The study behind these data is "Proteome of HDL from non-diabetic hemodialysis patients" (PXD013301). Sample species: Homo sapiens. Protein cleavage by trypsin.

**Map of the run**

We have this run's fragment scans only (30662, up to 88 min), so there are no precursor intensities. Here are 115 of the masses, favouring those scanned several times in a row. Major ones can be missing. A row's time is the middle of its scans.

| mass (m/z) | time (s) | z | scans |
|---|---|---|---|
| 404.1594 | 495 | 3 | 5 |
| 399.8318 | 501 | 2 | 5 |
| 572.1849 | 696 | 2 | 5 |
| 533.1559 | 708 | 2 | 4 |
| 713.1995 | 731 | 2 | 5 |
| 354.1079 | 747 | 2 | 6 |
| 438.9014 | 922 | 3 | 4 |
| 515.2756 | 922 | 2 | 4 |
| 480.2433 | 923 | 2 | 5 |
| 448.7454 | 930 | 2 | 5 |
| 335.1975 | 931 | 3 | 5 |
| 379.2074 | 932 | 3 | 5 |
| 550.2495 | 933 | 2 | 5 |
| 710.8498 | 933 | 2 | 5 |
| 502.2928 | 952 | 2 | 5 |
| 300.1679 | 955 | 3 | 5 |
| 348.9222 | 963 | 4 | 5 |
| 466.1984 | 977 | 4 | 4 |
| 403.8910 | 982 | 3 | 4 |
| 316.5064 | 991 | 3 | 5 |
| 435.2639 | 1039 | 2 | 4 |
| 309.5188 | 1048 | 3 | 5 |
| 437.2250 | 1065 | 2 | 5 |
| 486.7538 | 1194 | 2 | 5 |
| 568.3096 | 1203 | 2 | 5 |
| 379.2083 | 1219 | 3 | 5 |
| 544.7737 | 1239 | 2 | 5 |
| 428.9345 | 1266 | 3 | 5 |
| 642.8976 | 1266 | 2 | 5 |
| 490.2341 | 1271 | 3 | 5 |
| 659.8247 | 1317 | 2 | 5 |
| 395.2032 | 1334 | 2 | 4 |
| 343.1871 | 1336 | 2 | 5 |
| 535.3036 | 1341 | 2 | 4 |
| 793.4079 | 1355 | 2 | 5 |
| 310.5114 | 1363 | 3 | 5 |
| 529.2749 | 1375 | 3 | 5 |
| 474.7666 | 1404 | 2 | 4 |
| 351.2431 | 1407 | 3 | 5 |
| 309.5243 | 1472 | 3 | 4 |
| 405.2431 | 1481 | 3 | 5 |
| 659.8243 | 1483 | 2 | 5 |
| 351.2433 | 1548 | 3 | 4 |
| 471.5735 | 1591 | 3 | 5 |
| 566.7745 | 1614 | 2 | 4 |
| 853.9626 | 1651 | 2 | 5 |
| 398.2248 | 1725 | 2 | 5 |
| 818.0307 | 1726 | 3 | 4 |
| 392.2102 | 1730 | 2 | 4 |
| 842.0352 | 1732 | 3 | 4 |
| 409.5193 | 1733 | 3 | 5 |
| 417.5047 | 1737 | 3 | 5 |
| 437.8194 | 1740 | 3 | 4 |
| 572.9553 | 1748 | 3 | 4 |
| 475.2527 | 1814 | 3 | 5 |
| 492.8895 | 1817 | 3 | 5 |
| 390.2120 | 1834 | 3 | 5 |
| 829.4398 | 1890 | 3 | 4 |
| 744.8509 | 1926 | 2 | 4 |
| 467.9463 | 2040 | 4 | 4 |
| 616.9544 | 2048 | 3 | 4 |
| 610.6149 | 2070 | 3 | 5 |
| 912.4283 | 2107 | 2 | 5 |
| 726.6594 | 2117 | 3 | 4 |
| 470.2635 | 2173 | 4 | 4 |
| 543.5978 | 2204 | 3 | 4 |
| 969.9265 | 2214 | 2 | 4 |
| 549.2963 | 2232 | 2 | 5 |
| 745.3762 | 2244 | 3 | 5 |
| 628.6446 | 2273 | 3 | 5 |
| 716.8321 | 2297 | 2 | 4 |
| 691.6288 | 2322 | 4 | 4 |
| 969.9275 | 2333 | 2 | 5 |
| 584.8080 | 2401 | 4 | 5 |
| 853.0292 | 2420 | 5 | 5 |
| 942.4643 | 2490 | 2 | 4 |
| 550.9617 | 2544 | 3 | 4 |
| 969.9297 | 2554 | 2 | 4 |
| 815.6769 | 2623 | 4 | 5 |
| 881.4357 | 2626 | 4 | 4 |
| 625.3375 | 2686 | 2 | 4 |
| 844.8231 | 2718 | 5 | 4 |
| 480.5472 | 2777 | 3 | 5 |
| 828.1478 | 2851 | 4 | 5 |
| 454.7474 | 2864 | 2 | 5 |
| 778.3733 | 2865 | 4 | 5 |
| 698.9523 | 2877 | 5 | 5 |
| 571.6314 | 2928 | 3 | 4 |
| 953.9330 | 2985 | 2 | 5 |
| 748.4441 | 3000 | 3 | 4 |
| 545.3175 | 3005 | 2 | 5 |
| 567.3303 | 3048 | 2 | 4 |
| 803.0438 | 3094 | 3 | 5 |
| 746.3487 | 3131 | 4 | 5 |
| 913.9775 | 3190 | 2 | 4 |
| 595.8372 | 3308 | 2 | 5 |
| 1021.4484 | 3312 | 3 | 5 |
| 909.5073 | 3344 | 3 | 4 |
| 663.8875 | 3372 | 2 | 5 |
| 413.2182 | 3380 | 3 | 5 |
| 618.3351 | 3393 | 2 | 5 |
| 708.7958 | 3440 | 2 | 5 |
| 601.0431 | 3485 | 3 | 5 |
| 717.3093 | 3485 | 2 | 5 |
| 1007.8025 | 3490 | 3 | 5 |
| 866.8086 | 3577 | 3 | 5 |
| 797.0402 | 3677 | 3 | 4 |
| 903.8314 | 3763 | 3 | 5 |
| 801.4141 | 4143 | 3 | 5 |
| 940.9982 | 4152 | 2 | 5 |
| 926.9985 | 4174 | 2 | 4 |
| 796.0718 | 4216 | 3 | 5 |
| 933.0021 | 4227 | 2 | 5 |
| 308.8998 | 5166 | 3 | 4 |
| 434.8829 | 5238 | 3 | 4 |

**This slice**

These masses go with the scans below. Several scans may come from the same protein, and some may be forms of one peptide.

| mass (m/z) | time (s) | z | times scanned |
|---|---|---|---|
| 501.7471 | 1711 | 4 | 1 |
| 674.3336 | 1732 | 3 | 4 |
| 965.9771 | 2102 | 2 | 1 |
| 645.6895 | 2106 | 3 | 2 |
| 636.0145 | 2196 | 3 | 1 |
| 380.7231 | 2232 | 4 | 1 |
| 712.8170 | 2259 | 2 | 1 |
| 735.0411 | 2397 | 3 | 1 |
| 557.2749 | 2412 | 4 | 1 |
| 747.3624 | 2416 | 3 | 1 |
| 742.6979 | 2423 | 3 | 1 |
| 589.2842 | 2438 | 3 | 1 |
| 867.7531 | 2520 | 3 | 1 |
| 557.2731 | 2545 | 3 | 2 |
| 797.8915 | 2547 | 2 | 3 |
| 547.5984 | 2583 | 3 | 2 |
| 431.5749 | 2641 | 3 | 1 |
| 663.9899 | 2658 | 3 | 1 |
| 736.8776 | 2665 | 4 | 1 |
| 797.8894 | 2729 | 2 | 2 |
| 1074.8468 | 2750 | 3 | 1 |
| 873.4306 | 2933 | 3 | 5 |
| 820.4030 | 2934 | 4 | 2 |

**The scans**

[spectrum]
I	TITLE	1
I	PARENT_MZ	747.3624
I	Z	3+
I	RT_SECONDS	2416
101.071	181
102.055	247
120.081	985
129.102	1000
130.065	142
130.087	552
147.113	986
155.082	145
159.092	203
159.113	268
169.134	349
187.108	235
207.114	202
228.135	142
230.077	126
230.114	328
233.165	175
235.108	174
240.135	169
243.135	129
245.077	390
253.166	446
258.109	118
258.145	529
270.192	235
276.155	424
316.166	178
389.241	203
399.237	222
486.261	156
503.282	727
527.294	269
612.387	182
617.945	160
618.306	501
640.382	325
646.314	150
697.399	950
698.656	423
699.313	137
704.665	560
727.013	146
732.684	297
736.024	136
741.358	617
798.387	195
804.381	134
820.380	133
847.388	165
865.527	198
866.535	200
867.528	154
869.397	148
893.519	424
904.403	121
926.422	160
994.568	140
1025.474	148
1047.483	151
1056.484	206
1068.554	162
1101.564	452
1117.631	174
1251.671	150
Likeliest peptide: LREQLGPVTQEFWDNLEK + a potassium ion in place of a proton (+37.956 Da) (site open) (strong)
Peak assignments:
  101.071 imm(Q)
  102.055 imm(E)
  120.081 imm(F)
  129.102 y1-H2O
  130.087 y1-NH3
  147.113 y1
  155.082 int(GP)
  159.092 imm(W)
  228.135 int(NL)
  230.077 int(DN)
  230.114 int(TQ)
  243.135 int(LE)
  253.166 b2-NH3
  258.109 int(EQ)
  258.145 y2-H2O
  270.192 b2
  276.155 y2
  389.241 y3
  399.237 b3
  486.261 y4-NH3
  503.282 y4
  527.294 b4
  612.387 a5
  618.306 y5
  640.382 b5
  697.399 b6
  741.358 p-H2O^3
  804.381 y6
  865.527 a8
  866.535 a8 iso1
  869.397 b14^2
  893.519 b8
  926.422 b15^2
  994.568 b9
  1047.483 b17^2

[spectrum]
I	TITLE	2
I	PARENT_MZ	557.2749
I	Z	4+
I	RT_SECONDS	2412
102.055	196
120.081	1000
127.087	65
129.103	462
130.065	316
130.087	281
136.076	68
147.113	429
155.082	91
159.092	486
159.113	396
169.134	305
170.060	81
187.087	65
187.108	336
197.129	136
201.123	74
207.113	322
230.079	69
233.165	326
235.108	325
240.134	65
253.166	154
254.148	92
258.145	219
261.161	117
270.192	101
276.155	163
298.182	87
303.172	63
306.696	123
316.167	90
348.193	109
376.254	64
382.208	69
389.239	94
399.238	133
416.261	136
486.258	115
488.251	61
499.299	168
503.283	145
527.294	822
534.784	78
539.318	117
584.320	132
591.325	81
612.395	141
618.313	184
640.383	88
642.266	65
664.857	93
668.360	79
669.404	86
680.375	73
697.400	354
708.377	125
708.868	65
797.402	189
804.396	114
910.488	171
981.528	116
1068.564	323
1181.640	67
Relative to scan 1, the neutral mass is about 13.99 Da lighter. The peaks in common include that scan's b3, b4, b5, b6, y1, y2, y3 and y4.
Likeliest peptide: LREQLGPVTQEFWDNLEK with an aluminium ion in place of three protons (+23.958 Da); the site is not settled (strong)
Peak assignments:
  102.055 imm(E)
  120.081 imm(F)
  127.087 b2-NH3^2
  129.103 y1-H2O
  130.087 y1-NH3
  147.113 y1
  155.082 int(GP)
  159.092 imm(W)
  169.134 int(PV-CO)
  197.129 int(PV)
  201.123 int(VT)
  253.166 b2-NH3
  258.145 y2-H2O
  270.192 b2
  276.155 y2
  382.208 b3-NH3
  389.239 y3
  399.238 b3
  486.258 y4-NH3
  499.299 a4
  503.283 y4
  527.294 b4
  640.383 b5
  642.266 y5
  669.404 a6
  680.375 b6-NH3
  697.400 b6

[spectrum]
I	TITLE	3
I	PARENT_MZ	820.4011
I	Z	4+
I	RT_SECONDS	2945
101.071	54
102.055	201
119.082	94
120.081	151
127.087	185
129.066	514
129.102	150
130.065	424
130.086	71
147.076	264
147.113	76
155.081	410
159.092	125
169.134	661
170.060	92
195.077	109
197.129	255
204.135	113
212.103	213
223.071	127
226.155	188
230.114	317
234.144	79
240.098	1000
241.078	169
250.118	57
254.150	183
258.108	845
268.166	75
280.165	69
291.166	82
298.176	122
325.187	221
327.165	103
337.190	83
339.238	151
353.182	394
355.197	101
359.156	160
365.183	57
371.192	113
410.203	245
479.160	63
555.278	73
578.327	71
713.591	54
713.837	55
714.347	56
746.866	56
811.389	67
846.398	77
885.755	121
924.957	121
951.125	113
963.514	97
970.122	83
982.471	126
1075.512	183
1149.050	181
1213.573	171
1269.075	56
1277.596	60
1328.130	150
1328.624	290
Likeliest peptide: EQLGPVTQEFWDNLEK[+57.0215]ETEGLRQEMSK (very weak); or EQLGPVTQEFWDNLEKETEGLRQE[+57.0215]MSK (very weak); or EQLGPVTQEFWDNLEKETE[+57.0215]GLRQEMSK (very weak); or EQLGPVTQEFWDNLEKE[+57.0215]TEGLRQEMSK (very weak)
Peak assignments for the leading candidate:
  101.071 imm(Q)
  102.055 a1
  120.081 imm(F)
  127.087 int(GP-CO)
  129.102 y1-H2O
  130.086 y1-NH3
  147.113 y1
  155.081 int(GP)
  159.092 imm(W)
  169.134 int(PV-CO)
  197.129 int(PV)
  230.114 a2
  234.144 y2
  240.098 b2-H2O
  241.078 b2-NH3
  254.150 int(GPV)
  258.108 b2
  268.166 int(LGP)
  280.165 int(PVT-H2O)
  298.176 int(PVT)
  353.182 b3-H2O
  355.197 int(GPVT)
  359.156 int(TQE)
  365.183 y3
  371.192 b3
  410.203 b4-H2O
  555.278 int(PVTQE)
  746.866 y12^2
  811.389 y13^2
  885.755 y21^3
  924.957 y15^2
  951.125 y23^3
  970.122 y24^3
  982.471 b9
  1075.512 y17^2
  1149.050 y18^2
  1213.573 y19^2
  1269.075 y20-NH3^2
  1277.596 y20^2
  1328.130 y21^2
  1328.624 y21^2 iso1

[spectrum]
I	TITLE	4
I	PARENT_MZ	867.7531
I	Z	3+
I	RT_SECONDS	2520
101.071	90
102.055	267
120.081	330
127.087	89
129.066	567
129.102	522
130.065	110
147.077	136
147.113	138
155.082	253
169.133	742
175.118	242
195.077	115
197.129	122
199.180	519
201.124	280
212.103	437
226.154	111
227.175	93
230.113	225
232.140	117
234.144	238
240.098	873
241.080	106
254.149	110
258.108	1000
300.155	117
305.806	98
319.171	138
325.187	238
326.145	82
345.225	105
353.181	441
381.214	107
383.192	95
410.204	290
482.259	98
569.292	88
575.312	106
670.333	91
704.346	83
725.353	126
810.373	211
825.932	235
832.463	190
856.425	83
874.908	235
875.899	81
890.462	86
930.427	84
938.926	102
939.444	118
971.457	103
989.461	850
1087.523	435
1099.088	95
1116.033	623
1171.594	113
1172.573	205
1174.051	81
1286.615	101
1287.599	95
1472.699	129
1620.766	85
Likeliest peptide: EQLGPVTQEFWDN[-17.0265]LEKETEGLR (moderate)
Peak assignments:
  101.071 imm(Q)
  102.055 a1
  120.081 imm(F)
  127.087 int(GP-CO)
  155.082 int(GP)
  169.133 int(PV-CO)
  175.118 y1
  197.129 int(PV)
  201.124 int(VT)
  230.113 a2
  240.098 b2-H2O
  241.080 b2-NH3
  254.149 int(GPV)
  258.108 b2
  300.155 int(EGL)
  345.225 y3
  353.181 b3-H2O
  410.204 b4-H2O
  575.312 y5
  874.908 y14^2
  930.427 y15-NH3^2
  989.461 y16^2
  1087.523 y18^2
  1116.033 y19^2
  1171.594 y10
  1172.573 y20^2
  1286.615 y11
  1472.699 y12

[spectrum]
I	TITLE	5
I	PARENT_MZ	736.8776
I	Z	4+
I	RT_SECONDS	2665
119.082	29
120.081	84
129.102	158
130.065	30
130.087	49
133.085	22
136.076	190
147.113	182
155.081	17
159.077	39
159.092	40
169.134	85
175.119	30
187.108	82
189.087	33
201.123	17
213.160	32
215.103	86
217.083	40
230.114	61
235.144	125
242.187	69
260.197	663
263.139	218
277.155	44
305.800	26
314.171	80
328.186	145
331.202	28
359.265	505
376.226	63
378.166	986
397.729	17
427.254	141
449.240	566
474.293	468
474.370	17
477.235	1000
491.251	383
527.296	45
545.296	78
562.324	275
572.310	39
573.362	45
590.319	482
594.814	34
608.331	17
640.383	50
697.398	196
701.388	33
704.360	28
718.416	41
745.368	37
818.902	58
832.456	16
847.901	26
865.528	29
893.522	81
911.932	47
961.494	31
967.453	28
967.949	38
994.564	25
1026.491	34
Likeliest peptide: LREQLGPVTQE[+57.0215]FWDNLEKETEGLR (weak)
Peak assignments:
  120.081 imm(F)
  159.092 imm(W)
  175.119 y1
  397.729 b7^2
  527.296 b4
  594.814 y10^2
  640.383 b5
  697.398 b6
  704.360 y6
  745.368 y12^2
  818.902 y13^2
  832.456 y7
  865.528 a8
  893.522 b8
  911.932 y14^2
  961.494 y8
  967.453 y15-NH3^2
  967.949 y15-NH3^2 iso1
  994.564 b9
  1026.491 y16^2

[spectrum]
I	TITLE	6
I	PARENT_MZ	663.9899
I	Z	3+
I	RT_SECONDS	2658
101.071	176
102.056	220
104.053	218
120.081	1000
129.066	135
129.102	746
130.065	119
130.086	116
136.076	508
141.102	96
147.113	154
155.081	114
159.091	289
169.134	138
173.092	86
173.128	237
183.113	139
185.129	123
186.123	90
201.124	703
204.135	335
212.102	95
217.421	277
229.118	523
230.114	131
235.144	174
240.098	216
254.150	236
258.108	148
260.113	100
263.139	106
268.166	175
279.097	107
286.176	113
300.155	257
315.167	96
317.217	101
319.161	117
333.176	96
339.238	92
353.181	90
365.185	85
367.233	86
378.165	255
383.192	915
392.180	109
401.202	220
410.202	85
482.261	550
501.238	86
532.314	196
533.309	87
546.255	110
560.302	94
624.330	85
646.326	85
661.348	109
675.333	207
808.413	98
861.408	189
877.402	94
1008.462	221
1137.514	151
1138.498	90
Likeliest peptide: EQLGPVTQEFWDNLE[+57.0215]K (moderate)
Peak assignments:
  101.071 imm(Q)
  102.056 a1
  120.081 imm(F)
  129.102 y1-H2O
  130.086 y1-NH3
  147.113 y1
  159.091 imm(W)
  230.114 a2
  240.098 b2-H2O
  254.150 int(GPV)
  258.108 b2
  268.166 int(LGP)
  315.167 y2-H2O
  333.176 y2
  353.181 b3-H2O
  367.233 int(LGPV)
  410.202 b4-H2O
  560.302 y4
  624.330 b6
  675.333 y5
  861.408 y6
  1008.462 y7
  1137.514 y8

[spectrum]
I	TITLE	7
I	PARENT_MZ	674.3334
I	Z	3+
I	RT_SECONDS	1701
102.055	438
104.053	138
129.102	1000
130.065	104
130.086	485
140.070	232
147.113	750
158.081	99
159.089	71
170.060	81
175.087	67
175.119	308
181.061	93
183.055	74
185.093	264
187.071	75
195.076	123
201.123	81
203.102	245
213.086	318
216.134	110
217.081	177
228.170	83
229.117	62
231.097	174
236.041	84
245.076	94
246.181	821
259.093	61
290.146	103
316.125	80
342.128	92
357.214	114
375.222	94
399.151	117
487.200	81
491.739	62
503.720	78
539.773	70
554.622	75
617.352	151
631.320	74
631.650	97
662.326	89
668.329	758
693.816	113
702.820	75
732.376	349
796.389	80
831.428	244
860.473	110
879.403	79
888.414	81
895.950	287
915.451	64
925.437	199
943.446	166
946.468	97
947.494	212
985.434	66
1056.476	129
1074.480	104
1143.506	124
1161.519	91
Likeliest peptide: ETEGLRQEMSKDLEEVK (very strong)
Peak assignments:
  102.055 a1
  104.053 imm(M)
  129.102 y1-H2O
  130.086 y1-NH3
  147.113 y1
  187.071 int(EG)
  201.123 int(DL-CO)
  203.102 a2
  213.086 b2-H2O
  216.134 int(SK)
  228.170 y2-H2O
  229.117 int(DL)
  231.097 b2
  246.181 y2
  259.093 int(EE)
  342.128 b3-H2O
  357.214 y3-H2O
  375.222 y3
  399.151 b4-H2O
  487.200 int(DLEE)
  539.773 y9^2
  554.622 y14^3
  617.352 y5
  631.320 y16^3
  631.650 y16^3 iso1
  668.329 y11^2
  693.816 b12-H2O^2
  702.820 b12^2
  732.376 y6
  796.389 b7-H2O
  831.428 y14^2
  860.473 y7
  879.403 b15-H2O^2
  888.414 b15^2
  895.950 y15^2
  915.451 a8
  925.437 b8-H2O
  943.446 b8
  946.468 y16^2
  947.494 y8
  1056.476 b9-H2O
  1074.480 b9
  1143.506 b10-H2O
  1161.519 b10

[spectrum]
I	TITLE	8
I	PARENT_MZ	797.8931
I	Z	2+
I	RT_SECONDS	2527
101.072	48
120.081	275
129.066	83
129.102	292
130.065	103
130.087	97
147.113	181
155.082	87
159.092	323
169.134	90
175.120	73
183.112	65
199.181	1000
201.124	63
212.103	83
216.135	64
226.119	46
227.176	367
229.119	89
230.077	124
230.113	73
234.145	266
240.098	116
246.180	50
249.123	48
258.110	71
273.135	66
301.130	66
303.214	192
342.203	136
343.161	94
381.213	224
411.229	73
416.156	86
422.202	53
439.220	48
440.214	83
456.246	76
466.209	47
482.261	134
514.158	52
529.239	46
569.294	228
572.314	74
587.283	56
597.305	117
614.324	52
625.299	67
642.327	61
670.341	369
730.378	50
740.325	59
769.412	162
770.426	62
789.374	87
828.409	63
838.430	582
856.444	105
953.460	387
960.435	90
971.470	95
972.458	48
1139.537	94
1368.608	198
Likeliest peptide: LLDNWDS[-18.0106]VTSTFSK (moderate); or LLDNWD[-18.0106]SVTSTFSK (very weak)
Peak assignments for the leading candidate:
  120.081 imm(F)
  129.102 y1-H2O
  130.087 y1-NH3
  147.113 y1
  159.092 imm(W)
  183.112 int(VT-H2O)
  199.181 a2
  201.124 int(VT)
  216.135 y2-H2O
  227.176 b2
  229.119 int(LD)
  230.077 int(DN)
  234.145 y2
  249.123 int(TF)
  273.135 int(NW-CO)
  301.130 int(NW)
  342.203 b3
  343.161 int(LDN)
  381.213 y3
  416.156 int(DNW)
  439.220 b4-NH3
  456.246 b4
  482.261 y4
  529.239 int(LDNW)
  569.294 y5
  625.299 b5-NH3
  642.327 b5
  670.341 y6
  740.325 b6-NH3
  769.412 y7
  789.374 p-NH3^2
  838.430 y8
  953.460 y9
  1139.537 y10
  1368.608 y12

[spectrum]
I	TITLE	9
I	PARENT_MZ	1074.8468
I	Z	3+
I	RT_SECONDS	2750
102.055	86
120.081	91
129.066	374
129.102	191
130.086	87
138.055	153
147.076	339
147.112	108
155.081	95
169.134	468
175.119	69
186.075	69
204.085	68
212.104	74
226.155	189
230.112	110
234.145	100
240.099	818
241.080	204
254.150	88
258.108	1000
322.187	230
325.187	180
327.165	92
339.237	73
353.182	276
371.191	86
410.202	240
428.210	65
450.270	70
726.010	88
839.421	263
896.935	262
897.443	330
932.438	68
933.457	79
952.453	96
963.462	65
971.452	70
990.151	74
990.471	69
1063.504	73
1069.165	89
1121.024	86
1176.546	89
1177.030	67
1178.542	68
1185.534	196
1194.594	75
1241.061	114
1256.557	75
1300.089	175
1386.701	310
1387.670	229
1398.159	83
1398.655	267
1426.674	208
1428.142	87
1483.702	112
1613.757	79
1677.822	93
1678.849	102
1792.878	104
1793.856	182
Likeliest peptide: EQLGPVTQEFWDN[+0.9840]LEKETEGLRQEMSK (strong)
Peak assignments:
  102.055 a1
  120.081 imm(F)
  129.102 y1-H2O
  130.086 y1-NH3
  147.112 y1
  155.081 int(GP)
  230.112 a2
  234.145 y2
  240.099 b2-H2O
  241.080 b2-NH3
  254.150 int(GPV)
  258.108 b2
  353.182 b3-H2O
  371.191 b3
  410.202 b4-H2O
  428.210 b4
  839.421 y14^2
  896.935 y15^2
  897.443 y15^2 iso1
  1069.165 p-NH3^3
  1121.024 y18^2
  1176.546 y19-H2O^2
  1177.030 y19-NH3^2
  1185.534 y19^2
  1241.061 y20-NH3^2
  1300.089 y21^2
  1398.159 y23^2
  1398.655 y23^2 iso1
  1426.674 y24^2
  1677.822 y14
  1792.878 y15

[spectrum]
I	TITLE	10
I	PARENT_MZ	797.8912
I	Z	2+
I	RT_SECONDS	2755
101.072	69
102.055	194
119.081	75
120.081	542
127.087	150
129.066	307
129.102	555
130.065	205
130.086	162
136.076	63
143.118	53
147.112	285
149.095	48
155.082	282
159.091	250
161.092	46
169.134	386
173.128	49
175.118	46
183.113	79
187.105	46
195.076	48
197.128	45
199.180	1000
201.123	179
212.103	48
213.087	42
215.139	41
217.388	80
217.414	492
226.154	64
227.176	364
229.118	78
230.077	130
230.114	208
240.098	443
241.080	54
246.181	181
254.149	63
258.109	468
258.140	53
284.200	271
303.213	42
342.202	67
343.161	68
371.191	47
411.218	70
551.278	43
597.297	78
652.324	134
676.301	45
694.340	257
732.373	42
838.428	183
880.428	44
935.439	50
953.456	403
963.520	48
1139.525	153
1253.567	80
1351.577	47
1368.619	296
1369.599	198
Likeliest peptide: LLDNWDSVTST[-18.0106]FSK (weak); or LLDNWDSVTSTFS[-18.0106]K (very weak); or LLDNWDSVTS[-18.0106]TFSK (very weak); or LLDNWDSVT[-18.0106]STFSK (very weak)
Peak assignments for the leading candidate:
  120.081 imm(F)
  129.102 y1-H2O
  130.086 y1-NH3
  147.112 y1
  159.091 imm(W)
  199.180 a2
  227.176 b2
  342.202 b3
  343.161 int(LDN)
  371.191 int(VTST[-18.0106])
  551.278 y5
  652.324 y6
  676.301 y12-NH3^2
  838.428 y8
  935.439 y9-H2O
  953.456 y9
  1139.525 y10
  1253.567 y11
  1351.577 y12-NH3
  1368.619 y12

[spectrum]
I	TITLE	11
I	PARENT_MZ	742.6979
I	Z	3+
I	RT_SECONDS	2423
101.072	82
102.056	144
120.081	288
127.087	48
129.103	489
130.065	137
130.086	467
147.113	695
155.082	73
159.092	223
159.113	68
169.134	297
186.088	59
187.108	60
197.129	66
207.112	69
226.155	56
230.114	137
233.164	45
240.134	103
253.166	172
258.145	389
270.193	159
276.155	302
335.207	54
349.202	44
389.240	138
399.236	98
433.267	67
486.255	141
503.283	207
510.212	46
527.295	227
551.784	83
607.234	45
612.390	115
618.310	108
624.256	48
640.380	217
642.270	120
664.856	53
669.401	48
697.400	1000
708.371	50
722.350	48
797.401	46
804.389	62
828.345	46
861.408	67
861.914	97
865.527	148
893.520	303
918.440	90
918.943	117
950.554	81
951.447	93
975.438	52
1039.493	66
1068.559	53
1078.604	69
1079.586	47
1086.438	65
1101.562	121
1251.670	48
Same neutral mass as scan 2, in a different charge state and at about the same time. Shared peaks include scan 2's b4, b5, b6, y1, y2, y3, y4 and y5.
Likeliest peptide: LREQLGPVTQEFWDNLEK plus an aluminium ion in place of three protons (+23.958 Da), site not determined (strong)
Peak assignments:
  101.072 imm(Q)
  102.056 imm(E)
  120.081 imm(F)
  127.087 b2-NH3^2
  129.103 y1-H2O
  130.086 y1-NH3
  147.113 y1
  155.082 int(GP)
  159.092 imm(W)
  169.134 int(PV-CO)
  197.129 int(PV)
  230.114 int(TQ)
  253.166 b2-NH3
  258.145 y2-H2O
  270.193 b2
  276.155 y2
  349.202 b6^2
  389.240 y3
  399.236 b3
  486.255 y4-NH3
  503.283 y4
  527.295 b4
  624.256 y5-H2O
  640.380 b5
  642.270 y5
  669.401 a6
  697.400 b6
  828.345 y6
  865.527 a8
  893.520 b8
  1086.438 y8-H2O
  1251.670 b11

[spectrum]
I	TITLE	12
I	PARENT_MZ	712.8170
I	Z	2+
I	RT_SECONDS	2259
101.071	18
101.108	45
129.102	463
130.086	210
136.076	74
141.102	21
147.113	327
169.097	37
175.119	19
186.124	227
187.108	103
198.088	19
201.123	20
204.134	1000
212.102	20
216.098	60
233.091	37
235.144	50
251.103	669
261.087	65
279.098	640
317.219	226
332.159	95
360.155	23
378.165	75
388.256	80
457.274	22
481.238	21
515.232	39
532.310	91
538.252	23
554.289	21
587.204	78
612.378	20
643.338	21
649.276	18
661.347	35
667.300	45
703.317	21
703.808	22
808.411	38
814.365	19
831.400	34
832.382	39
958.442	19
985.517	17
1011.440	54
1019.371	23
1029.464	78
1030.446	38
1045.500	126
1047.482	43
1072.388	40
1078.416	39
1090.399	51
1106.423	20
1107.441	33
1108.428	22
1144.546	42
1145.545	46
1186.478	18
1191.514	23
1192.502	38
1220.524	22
Likeliest peptide: DYVSQFEGSALGK, carrying an aluminium ion in place of three protons (+23.958 Da) at an undetermined site (strong)
Peak assignments:
  101.071 imm(Q)
  101.108 imm(K)
  129.102 y1-H2O
  130.086 y1-NH3
  136.076 imm(Y)
  147.113 y1
  186.124 y2-H2O
  187.108 y2-NH3
  198.088 int(SQ-H2O)
  204.134 y2
  216.098 int(SQ)
  251.103 a2
  261.087 b2-H2O
  279.098 b2
  317.219 y3
  360.155 b3-H2O
  378.165 b3
  388.256 y4
  457.274 y5-H2O
  515.232 y10-H2O^2
  532.310 y6
  667.300 y7-H2O
  703.808 p-H2O^2
  814.365 y8-H2O
  832.382 y8
  1019.371 b9-H2O
  1029.464 y10-H2O
  1030.446 y10-NH3
  1090.399 b10-H2O
  1108.428 b10

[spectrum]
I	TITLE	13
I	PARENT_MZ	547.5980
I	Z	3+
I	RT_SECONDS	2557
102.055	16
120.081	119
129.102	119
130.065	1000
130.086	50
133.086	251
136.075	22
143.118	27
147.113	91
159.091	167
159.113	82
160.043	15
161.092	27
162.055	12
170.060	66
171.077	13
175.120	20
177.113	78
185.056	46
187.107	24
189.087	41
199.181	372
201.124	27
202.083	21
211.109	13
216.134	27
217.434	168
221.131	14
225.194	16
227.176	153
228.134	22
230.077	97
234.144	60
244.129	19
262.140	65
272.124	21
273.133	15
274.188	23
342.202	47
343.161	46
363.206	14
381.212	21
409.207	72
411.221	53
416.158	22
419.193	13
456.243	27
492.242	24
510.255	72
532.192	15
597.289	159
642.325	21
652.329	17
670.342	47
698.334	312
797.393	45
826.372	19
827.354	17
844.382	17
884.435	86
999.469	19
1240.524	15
Likeliest peptide: LLDNWDSVTSTFS[+27.9949]K (weak); or LLDNWDSVTST[+27.9949]FSK (very weak)
Peak assignments for the leading candidate:
  120.081 imm(F)
  129.102 y1-H2O
  130.086 y1-NH3
  147.113 y1
  159.091 imm(W)
  159.113 int(SV-CO)
  161.092 int(TS-CO)
  171.077 int(TS-H2O)
  187.107 int(SV)
  189.087 int(TS)
  199.181 a2
  201.124 int(VT)
  202.083 int(DN-CO)
  227.176 b2
  230.077 int(DN)
  244.129 y2-H2O
  262.140 y2
  342.202 b3
  343.161 int(LDN)
  409.207 y3
  416.158 int(DNW)
  456.243 b4
  492.242 y4-H2O
  510.255 y4
  597.289 y5
  642.325 b5
  698.334 y6
  826.372 b7-H2O
  827.354 b7-NH3
  844.382 b7
  884.435 y8
  999.469 y9

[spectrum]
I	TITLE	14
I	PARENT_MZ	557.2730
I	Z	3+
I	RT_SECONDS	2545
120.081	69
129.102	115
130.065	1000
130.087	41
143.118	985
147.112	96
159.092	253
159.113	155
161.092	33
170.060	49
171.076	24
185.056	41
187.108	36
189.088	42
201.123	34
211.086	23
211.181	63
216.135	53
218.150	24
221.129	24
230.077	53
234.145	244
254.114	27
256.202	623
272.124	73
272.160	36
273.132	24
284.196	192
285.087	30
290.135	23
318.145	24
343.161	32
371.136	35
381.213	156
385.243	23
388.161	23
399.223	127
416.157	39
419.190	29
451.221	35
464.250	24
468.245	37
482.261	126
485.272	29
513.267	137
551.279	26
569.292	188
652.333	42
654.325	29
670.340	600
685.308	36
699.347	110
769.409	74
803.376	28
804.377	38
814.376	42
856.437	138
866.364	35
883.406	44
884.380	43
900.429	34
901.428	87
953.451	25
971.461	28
Likeliest peptide: [+57.0215]-LLDNWDSVTSTFSK (moderate)
Peak assignments:
  120.081 imm(F)
  129.102 y1-H2O
  130.087 y1-NH3
  143.118 a1
  147.112 y1
  159.092 imm(W)
  159.113 int(SV-CO)
  161.092 int(TS-CO)
  171.076 int(TS-H2O)
  187.108 int(SV)
  189.088 int(TS)
  201.123 int(VT)
  216.135 y2-H2O
  230.077 int(DN)
  234.145 y2
  256.202 a2
  272.124 int(TST-H2O)
  284.196 b2
  290.135 int(TST)
  343.161 int(LDN)
  381.213 y3
  399.223 b3
  416.157 int(DNW)
  464.250 y4-H2O
  482.261 y4
  485.272 a4
  513.267 b4
  569.292 y5
  652.333 y6-H2O
  670.340 y6
  699.347 b5
  769.409 y7
  814.376 b6
  856.437 y8
  884.380 b7-NH3
  953.451 y9-H2O
  971.461 y9

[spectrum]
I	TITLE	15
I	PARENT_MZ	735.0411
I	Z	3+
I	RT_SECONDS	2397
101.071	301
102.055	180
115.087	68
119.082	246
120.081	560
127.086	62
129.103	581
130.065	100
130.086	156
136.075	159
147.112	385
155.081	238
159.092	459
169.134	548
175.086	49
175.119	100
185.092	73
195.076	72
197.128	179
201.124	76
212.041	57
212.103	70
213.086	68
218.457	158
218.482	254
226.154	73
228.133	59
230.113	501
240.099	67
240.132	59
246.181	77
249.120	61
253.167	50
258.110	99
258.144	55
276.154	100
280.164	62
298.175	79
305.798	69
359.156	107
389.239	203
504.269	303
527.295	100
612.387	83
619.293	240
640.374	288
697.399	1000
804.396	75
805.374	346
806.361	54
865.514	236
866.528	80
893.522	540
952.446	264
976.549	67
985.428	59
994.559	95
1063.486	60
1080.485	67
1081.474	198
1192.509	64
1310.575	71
Against scan 2, the neutral mass is about 22.97 Da lighter. Shared peaks include that scan's b4, b5, b6, y1, y2 and y3. Shifted by that mass: scan 2's y5 to 619.293.
Likeliest peptide: LREQLGPVTQEFWDN[+0.9840]LEK (very strong)
Peak assignments:
  101.071 imm(Q)
  102.055 imm(E)
  120.081 imm(F)
  127.086 b2-NH3^2
  129.103 y1-H2O
  130.086 y1-NH3
  147.112 y1
  155.081 int(GP)
  159.092 imm(W)
  169.134 int(PV-CO)
  197.128 int(PV)
  201.124 int(VT)
  212.103 int(TQ-H2O)
  230.113 int(TQ)
  240.099 int(EQ-H2O)
  253.167 b2-NH3
  258.110 int(EQ)
  258.144 y2-H2O
  276.154 y2
  280.164 int(PVT-H2O)
  298.175 int(PVT)
  359.156 int(TQE)
  389.239 y3
  504.269 y4
  527.295 b4
  619.293 y5
  640.374 b5
  697.399 b6
  805.374 y6
  893.522 b8
  952.446 y7
  976.549 b9-H2O
  994.559 b9
  1063.486 y8-H2O
  1081.474 y8
  1192.509 y9-NH3
  1310.575 y10

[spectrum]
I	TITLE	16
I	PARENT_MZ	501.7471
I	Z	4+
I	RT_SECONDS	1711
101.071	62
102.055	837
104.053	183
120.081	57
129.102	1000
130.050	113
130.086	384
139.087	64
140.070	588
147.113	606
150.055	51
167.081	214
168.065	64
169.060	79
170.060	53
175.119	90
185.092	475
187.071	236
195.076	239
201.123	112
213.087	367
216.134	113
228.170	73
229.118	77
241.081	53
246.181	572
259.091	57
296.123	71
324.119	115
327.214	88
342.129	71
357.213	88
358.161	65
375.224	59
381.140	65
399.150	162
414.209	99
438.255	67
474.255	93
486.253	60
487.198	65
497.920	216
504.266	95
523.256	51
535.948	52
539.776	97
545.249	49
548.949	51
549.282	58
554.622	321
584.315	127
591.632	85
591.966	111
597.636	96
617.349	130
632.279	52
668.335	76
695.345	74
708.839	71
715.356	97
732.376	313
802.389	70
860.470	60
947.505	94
Relative to scan 7, this peptide measures about 17.02 Da lighter. Recurring here: that scan's y1, y2, y3, y5, y6, y7, y8 and y9^2. Moved by the same mass, divided by the ion's charge: that scan's y14^3 to 548.949.
Likeliest peptide: ETEGLRQ[-17.0265]EMSKDLEEVK (moderate)
Peak assignments:
  102.055 a1
  104.053 imm(M)
  129.102 y1-H2O
  130.086 y1-NH3
  147.113 y1
  169.060 int(EG-H2O)
  187.071 int(EG)
  201.123 int(DL-CO)
  213.087 b2-H2O
  216.134 int(SK)
  228.170 y2-H2O
  229.118 int(DL)
  241.081 int(Q[-17.0265]E)
  246.181 y2
  259.091 int(EE)
  327.214 int(GLR)
  342.129 b3-H2O
  357.213 y3-H2O
  358.161 int(DLE)
  375.224 y3
  399.150 b4-H2O
  474.255 y8^2
  486.253 y4-H2O
  504.266 y4
  539.776 y9^2
  548.949 y14^3
  549.282 y14^3 iso1
  591.966 y15^3
  617.349 y5
  668.335 b6-H2O
  715.356 y6-NH3
  732.376 y6
  860.470 y7
  947.505 y8

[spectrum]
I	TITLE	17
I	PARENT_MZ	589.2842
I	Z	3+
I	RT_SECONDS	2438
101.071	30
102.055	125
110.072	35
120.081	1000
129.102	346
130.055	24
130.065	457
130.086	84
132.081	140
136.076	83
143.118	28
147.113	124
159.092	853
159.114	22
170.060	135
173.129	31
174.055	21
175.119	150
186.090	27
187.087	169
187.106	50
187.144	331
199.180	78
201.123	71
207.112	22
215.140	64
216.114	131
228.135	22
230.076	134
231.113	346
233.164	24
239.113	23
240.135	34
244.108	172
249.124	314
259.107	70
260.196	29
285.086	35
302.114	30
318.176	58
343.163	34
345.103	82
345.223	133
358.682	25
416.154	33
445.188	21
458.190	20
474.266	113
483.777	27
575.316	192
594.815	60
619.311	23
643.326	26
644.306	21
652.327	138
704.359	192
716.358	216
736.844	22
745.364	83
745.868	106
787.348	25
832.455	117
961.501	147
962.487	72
Likeliest peptide: EFWDNLEKETEGLR (very strong)
Peak assignments:
  102.055 a1
  120.081 imm(F)
  159.092 imm(W)
  175.119 y1
  228.135 int(NL)
  230.076 int(DN)
  249.124 a2
  259.107 b2-H2O
  302.114 int(WD)
  343.163 int(DNL)
  345.223 y3
  416.154 int(WDN)
  445.188 b3-H2O
  474.266 y4
  575.316 y5
  594.815 y10^2
  643.326 y11-H2O^2
  652.327 y11^2
  704.359 y6
  736.844 y12-NH3^2
  745.364 y12^2
  745.868 y12^2 iso1
  787.348 b6-H2O
  832.455 y7
  961.501 y8

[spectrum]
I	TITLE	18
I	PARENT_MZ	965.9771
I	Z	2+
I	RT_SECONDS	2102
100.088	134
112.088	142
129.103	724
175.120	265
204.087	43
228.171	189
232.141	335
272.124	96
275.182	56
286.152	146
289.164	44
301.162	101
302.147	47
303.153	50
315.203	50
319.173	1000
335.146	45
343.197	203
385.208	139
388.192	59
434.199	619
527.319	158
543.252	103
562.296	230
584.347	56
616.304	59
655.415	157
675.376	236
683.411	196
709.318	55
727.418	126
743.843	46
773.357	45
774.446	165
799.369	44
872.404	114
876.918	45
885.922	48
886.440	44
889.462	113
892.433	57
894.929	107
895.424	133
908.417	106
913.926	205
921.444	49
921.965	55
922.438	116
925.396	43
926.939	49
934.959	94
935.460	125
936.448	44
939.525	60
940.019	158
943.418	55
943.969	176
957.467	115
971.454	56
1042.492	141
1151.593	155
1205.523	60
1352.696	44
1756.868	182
Likeliest peptide: unidentified

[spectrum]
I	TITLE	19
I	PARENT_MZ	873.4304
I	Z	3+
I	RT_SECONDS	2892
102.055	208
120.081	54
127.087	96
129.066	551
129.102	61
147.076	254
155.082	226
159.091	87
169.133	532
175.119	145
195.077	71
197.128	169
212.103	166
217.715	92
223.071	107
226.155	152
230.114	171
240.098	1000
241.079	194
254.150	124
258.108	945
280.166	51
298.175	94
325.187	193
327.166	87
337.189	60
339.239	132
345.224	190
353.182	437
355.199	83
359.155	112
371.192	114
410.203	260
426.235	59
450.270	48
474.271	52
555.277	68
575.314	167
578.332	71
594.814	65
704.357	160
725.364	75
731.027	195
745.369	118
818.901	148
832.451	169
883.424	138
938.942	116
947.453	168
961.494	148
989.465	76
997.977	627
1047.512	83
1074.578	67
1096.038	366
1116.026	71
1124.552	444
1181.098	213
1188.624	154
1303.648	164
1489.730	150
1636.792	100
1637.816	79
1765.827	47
Compared with scan 17, the neutral mass is about 852.44 Da heavier. The peaks in common include scan 17's y3, y4, y5, y6, y7, y8, y10^2 and y12^2.
Likeliest peptide: EQLGPVTQEFWDNLEKETEGLR (very strong)
Peak assignments:
  102.055 a1
  120.081 imm(F)
  127.087 int(GP-CO)
  155.082 int(GP)
  159.091 imm(W)
  169.133 int(PV-CO)
  175.119 y1
  197.128 int(PV)
  230.114 a2
  240.098 b2-H2O
  241.079 b2-NH3
  254.150 int(GPV)
  258.108 b2
  280.166 int(PVT-H2O)
  298.175 int(PVT)
  345.224 y3
  353.182 b3-H2O
  355.199 int(GPVT)
  359.155 int(TQE)
  371.192 b3
  410.203 b4-H2O
  426.235 int(PVTQ)
  474.271 y4
  555.277 int(PVTQE)
  575.314 y5
  594.814 y10^2
  704.357 y6
  745.369 y12^2
  818.901 y13^2
  832.451 y7
  883.424 y14^2
  938.942 y15-NH3^2
  947.453 y15^2
  961.494 y8
  989.465 y16-NH3^2
  997.977 y16^2
  1047.512 y17^2
  1074.578 y9
  1096.038 y18^2
  1116.026 y19-NH3^2
  1124.552 y19^2
  1181.098 y20^2
  1188.624 y10
  1303.648 y11
  1489.730 y12
  1636.792 y13
  1765.827 y14

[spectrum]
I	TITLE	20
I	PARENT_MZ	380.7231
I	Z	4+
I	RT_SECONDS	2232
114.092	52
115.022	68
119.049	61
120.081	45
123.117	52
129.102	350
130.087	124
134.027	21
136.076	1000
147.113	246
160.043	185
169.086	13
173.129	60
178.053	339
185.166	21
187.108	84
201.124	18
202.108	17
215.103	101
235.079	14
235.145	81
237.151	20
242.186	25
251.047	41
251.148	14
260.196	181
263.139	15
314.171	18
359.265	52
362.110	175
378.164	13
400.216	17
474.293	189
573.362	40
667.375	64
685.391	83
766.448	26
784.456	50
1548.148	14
Likeliest peptide: [+57.0215]-VKDLATVYVDVLK (moderate); or VK[+57.0215]DLATVYVDVLK (very weak)
Peak assignments for the leading candidate:
  129.102 a1
  130.087 y1-NH3
  136.076 imm(Y)
  147.113 y1
  173.129 int(TV-CO)
  187.108 int(VD-CO)
  201.124 int(TV)
  215.103 int(VD)
  235.145 int(VY-CO)
  242.186 y2-H2O
  260.196 y2
  263.139 int(VY)
  314.171 int(VDV)
  359.265 y3
  378.164 int(YVD)
  400.216 b3
  474.293 y4
  573.362 y5
  667.375 b6-H2O
  685.391 b6
  766.448 b7-H2O
  784.456 b7

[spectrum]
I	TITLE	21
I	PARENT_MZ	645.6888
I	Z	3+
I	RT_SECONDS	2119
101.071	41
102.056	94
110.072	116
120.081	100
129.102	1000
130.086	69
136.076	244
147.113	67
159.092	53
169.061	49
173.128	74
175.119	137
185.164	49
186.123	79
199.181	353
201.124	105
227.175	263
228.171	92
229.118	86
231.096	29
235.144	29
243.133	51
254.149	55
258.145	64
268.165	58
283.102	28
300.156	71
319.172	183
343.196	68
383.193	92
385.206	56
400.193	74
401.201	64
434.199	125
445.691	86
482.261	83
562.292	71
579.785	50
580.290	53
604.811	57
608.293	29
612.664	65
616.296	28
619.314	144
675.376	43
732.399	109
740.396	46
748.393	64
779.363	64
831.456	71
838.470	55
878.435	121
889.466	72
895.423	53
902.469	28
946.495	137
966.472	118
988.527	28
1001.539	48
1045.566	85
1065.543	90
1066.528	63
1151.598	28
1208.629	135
Likeliest peptide: VKDLATVYVDVLK[+57.0215]DSGR (moderate)
Peak assignments:
  136.076 imm(Y)
  175.119 y1
  228.171 b2
  300.156 int(DLA)
  319.172 y3
  343.196 b3
  401.201 int(DLAT)
  434.199 y4
  604.811 y10^2
  612.664 y16^3
  619.314 y5
  732.399 y6
  740.396 y13^2
  831.456 y7
  946.495 y8
  1045.566 y9
  1208.629 y10

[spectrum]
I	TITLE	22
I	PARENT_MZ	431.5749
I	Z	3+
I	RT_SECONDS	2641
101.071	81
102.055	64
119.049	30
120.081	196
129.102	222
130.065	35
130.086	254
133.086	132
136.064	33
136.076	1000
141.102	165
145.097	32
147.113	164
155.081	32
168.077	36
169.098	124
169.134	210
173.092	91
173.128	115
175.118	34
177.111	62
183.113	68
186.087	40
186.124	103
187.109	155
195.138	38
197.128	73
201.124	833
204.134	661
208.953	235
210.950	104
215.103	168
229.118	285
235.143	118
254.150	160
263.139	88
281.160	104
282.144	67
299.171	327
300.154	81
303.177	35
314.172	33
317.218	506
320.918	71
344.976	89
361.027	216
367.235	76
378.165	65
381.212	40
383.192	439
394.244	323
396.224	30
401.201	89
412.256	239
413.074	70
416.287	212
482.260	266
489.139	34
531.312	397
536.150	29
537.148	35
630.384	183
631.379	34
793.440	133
Likeliest peptide: not identified

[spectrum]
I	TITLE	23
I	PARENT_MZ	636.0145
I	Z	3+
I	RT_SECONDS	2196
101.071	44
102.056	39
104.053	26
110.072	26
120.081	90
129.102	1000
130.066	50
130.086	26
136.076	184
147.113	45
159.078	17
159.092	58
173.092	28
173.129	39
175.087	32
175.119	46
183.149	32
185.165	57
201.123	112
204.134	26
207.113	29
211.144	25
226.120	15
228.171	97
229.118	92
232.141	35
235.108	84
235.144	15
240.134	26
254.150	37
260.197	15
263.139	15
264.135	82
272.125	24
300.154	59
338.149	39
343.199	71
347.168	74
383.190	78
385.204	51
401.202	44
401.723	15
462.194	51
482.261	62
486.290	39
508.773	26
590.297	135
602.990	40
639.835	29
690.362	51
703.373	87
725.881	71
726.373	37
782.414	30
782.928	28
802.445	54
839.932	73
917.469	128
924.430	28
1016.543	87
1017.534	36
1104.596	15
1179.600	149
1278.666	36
Likeliest peptide: VKDLATVYVDVLKDS[+27.9949]GR (strong)
Peak assignments:
  136.076 imm(Y)
  175.119 y1
  211.144 b2-NH3
  228.171 b2
  232.141 y2
  300.154 int(DLA)
  343.199 b3
  347.168 y3
  401.202 int(DLAT)
  401.723 y7^2
  462.194 y4
  508.773 y9^2
  602.990 y16^3
  639.835 y11^2
  690.362 y12^2
  703.373 y6
  725.881 y13^2
  802.445 y7
  839.932 y15^2
  917.469 y8
  1016.543 y9
  1104.596 b10
  1179.600 y10
  1278.666 y11

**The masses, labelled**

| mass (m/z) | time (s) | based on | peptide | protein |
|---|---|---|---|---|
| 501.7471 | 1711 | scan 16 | ETEGLRQ[-17.0265]EMSKDLEEVK (uncertain) | APOA1, if the peptide is right |
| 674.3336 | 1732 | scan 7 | ETEGLRQEMSKDLEEVK | APOA1 |
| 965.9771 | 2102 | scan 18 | unlabelled | - |
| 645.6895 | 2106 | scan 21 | VKDLATVYVDVLK[+57.0215]DSGR (uncertain) | APOA1, if the peptide is right |
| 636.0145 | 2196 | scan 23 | VKDLATVYVDVLKDS[+27.9949]GR | APOA1 |
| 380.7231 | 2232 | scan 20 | [+57.0215]-VKDLATVYVDVLK (uncertain) | APOA1, if the peptide is right |
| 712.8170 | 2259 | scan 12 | DYVSQFEGSALGK with an aluminium ion in place of three protons (+23.958 Da) (unlocalised) | APOA1 |
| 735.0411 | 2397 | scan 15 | LREQLGPVTQEFWDN[+0.9840]LEK | APOA1 |
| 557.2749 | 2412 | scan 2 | LREQLGPVTQEFWDNLEK with an aluminium ion in place of three protons (+23.958 Da); the site is not settled | APOA1 |
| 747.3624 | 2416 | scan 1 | LREQLGPVTQEFWDNLEK and a potassium ion in place of a proton (+37.956 Da), position not fixed by the fragments | APOA1 |
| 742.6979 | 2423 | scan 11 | LREQLGPVTQEFWDNLEK plus an aluminium ion in place of three protons (+23.958 Da), site not determined | APOA1 |
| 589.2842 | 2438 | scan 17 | EFWDNLEKETEGLR | APOA1 |
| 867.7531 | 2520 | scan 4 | EQLGPVTQEFWDN[-17.0265]LEKETEGLR (uncertain) | APOA1, if the peptide is right |
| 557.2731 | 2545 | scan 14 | [+57.0215]-LLDNWDSVTSTFSK (uncertain) | APOA1, if the peptide is right |
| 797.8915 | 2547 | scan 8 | LLDNWDS[-18.0106]VTSTFSK (site uncertain) | APOA1 |
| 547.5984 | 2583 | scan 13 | LLDNWDSVTSTFS[+27.9949]K (site uncertain) | APOA1 |
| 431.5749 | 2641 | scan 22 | unlabelled | - |
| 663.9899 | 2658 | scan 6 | EQLGPVTQEFWDNLE[+57.0215]K (uncertain) | APOA1, if the peptide is right |
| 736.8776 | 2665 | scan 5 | LREQLGPVTQE[+57.0215]FWDNLEKETEGLR (only a guess) | APOA1, if the peptide is right |
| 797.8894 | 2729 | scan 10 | LLDNWDSVTST[-18.0106]FSK (site uncertain) | APOA1 |
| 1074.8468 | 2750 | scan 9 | EQLGPVTQEFWDN[+0.9840]LEKETEGLRQEMSK | APOA1 |
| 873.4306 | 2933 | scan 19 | EQLGPVTQEFWDNLEKETEGLR | APOA1 |
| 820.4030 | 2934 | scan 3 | EQLGPVTQEFWDNLEK[+57.0215]ETEGLRQEMSK (only a guess) | APOA1, if the peptide is right |

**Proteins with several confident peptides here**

- Scans 1, 2, 7, 8, 9, 10, 11, 12, 13, 15, 17, 19 and 23: 8 peptides of Apolipoprotein A-I (APOA1, P02647). These scans cover residues 35-64 and 70-118 of its 267 residues. Scans 3, 4, 5, 6, 14, 16, 20 and 21 may belong here too.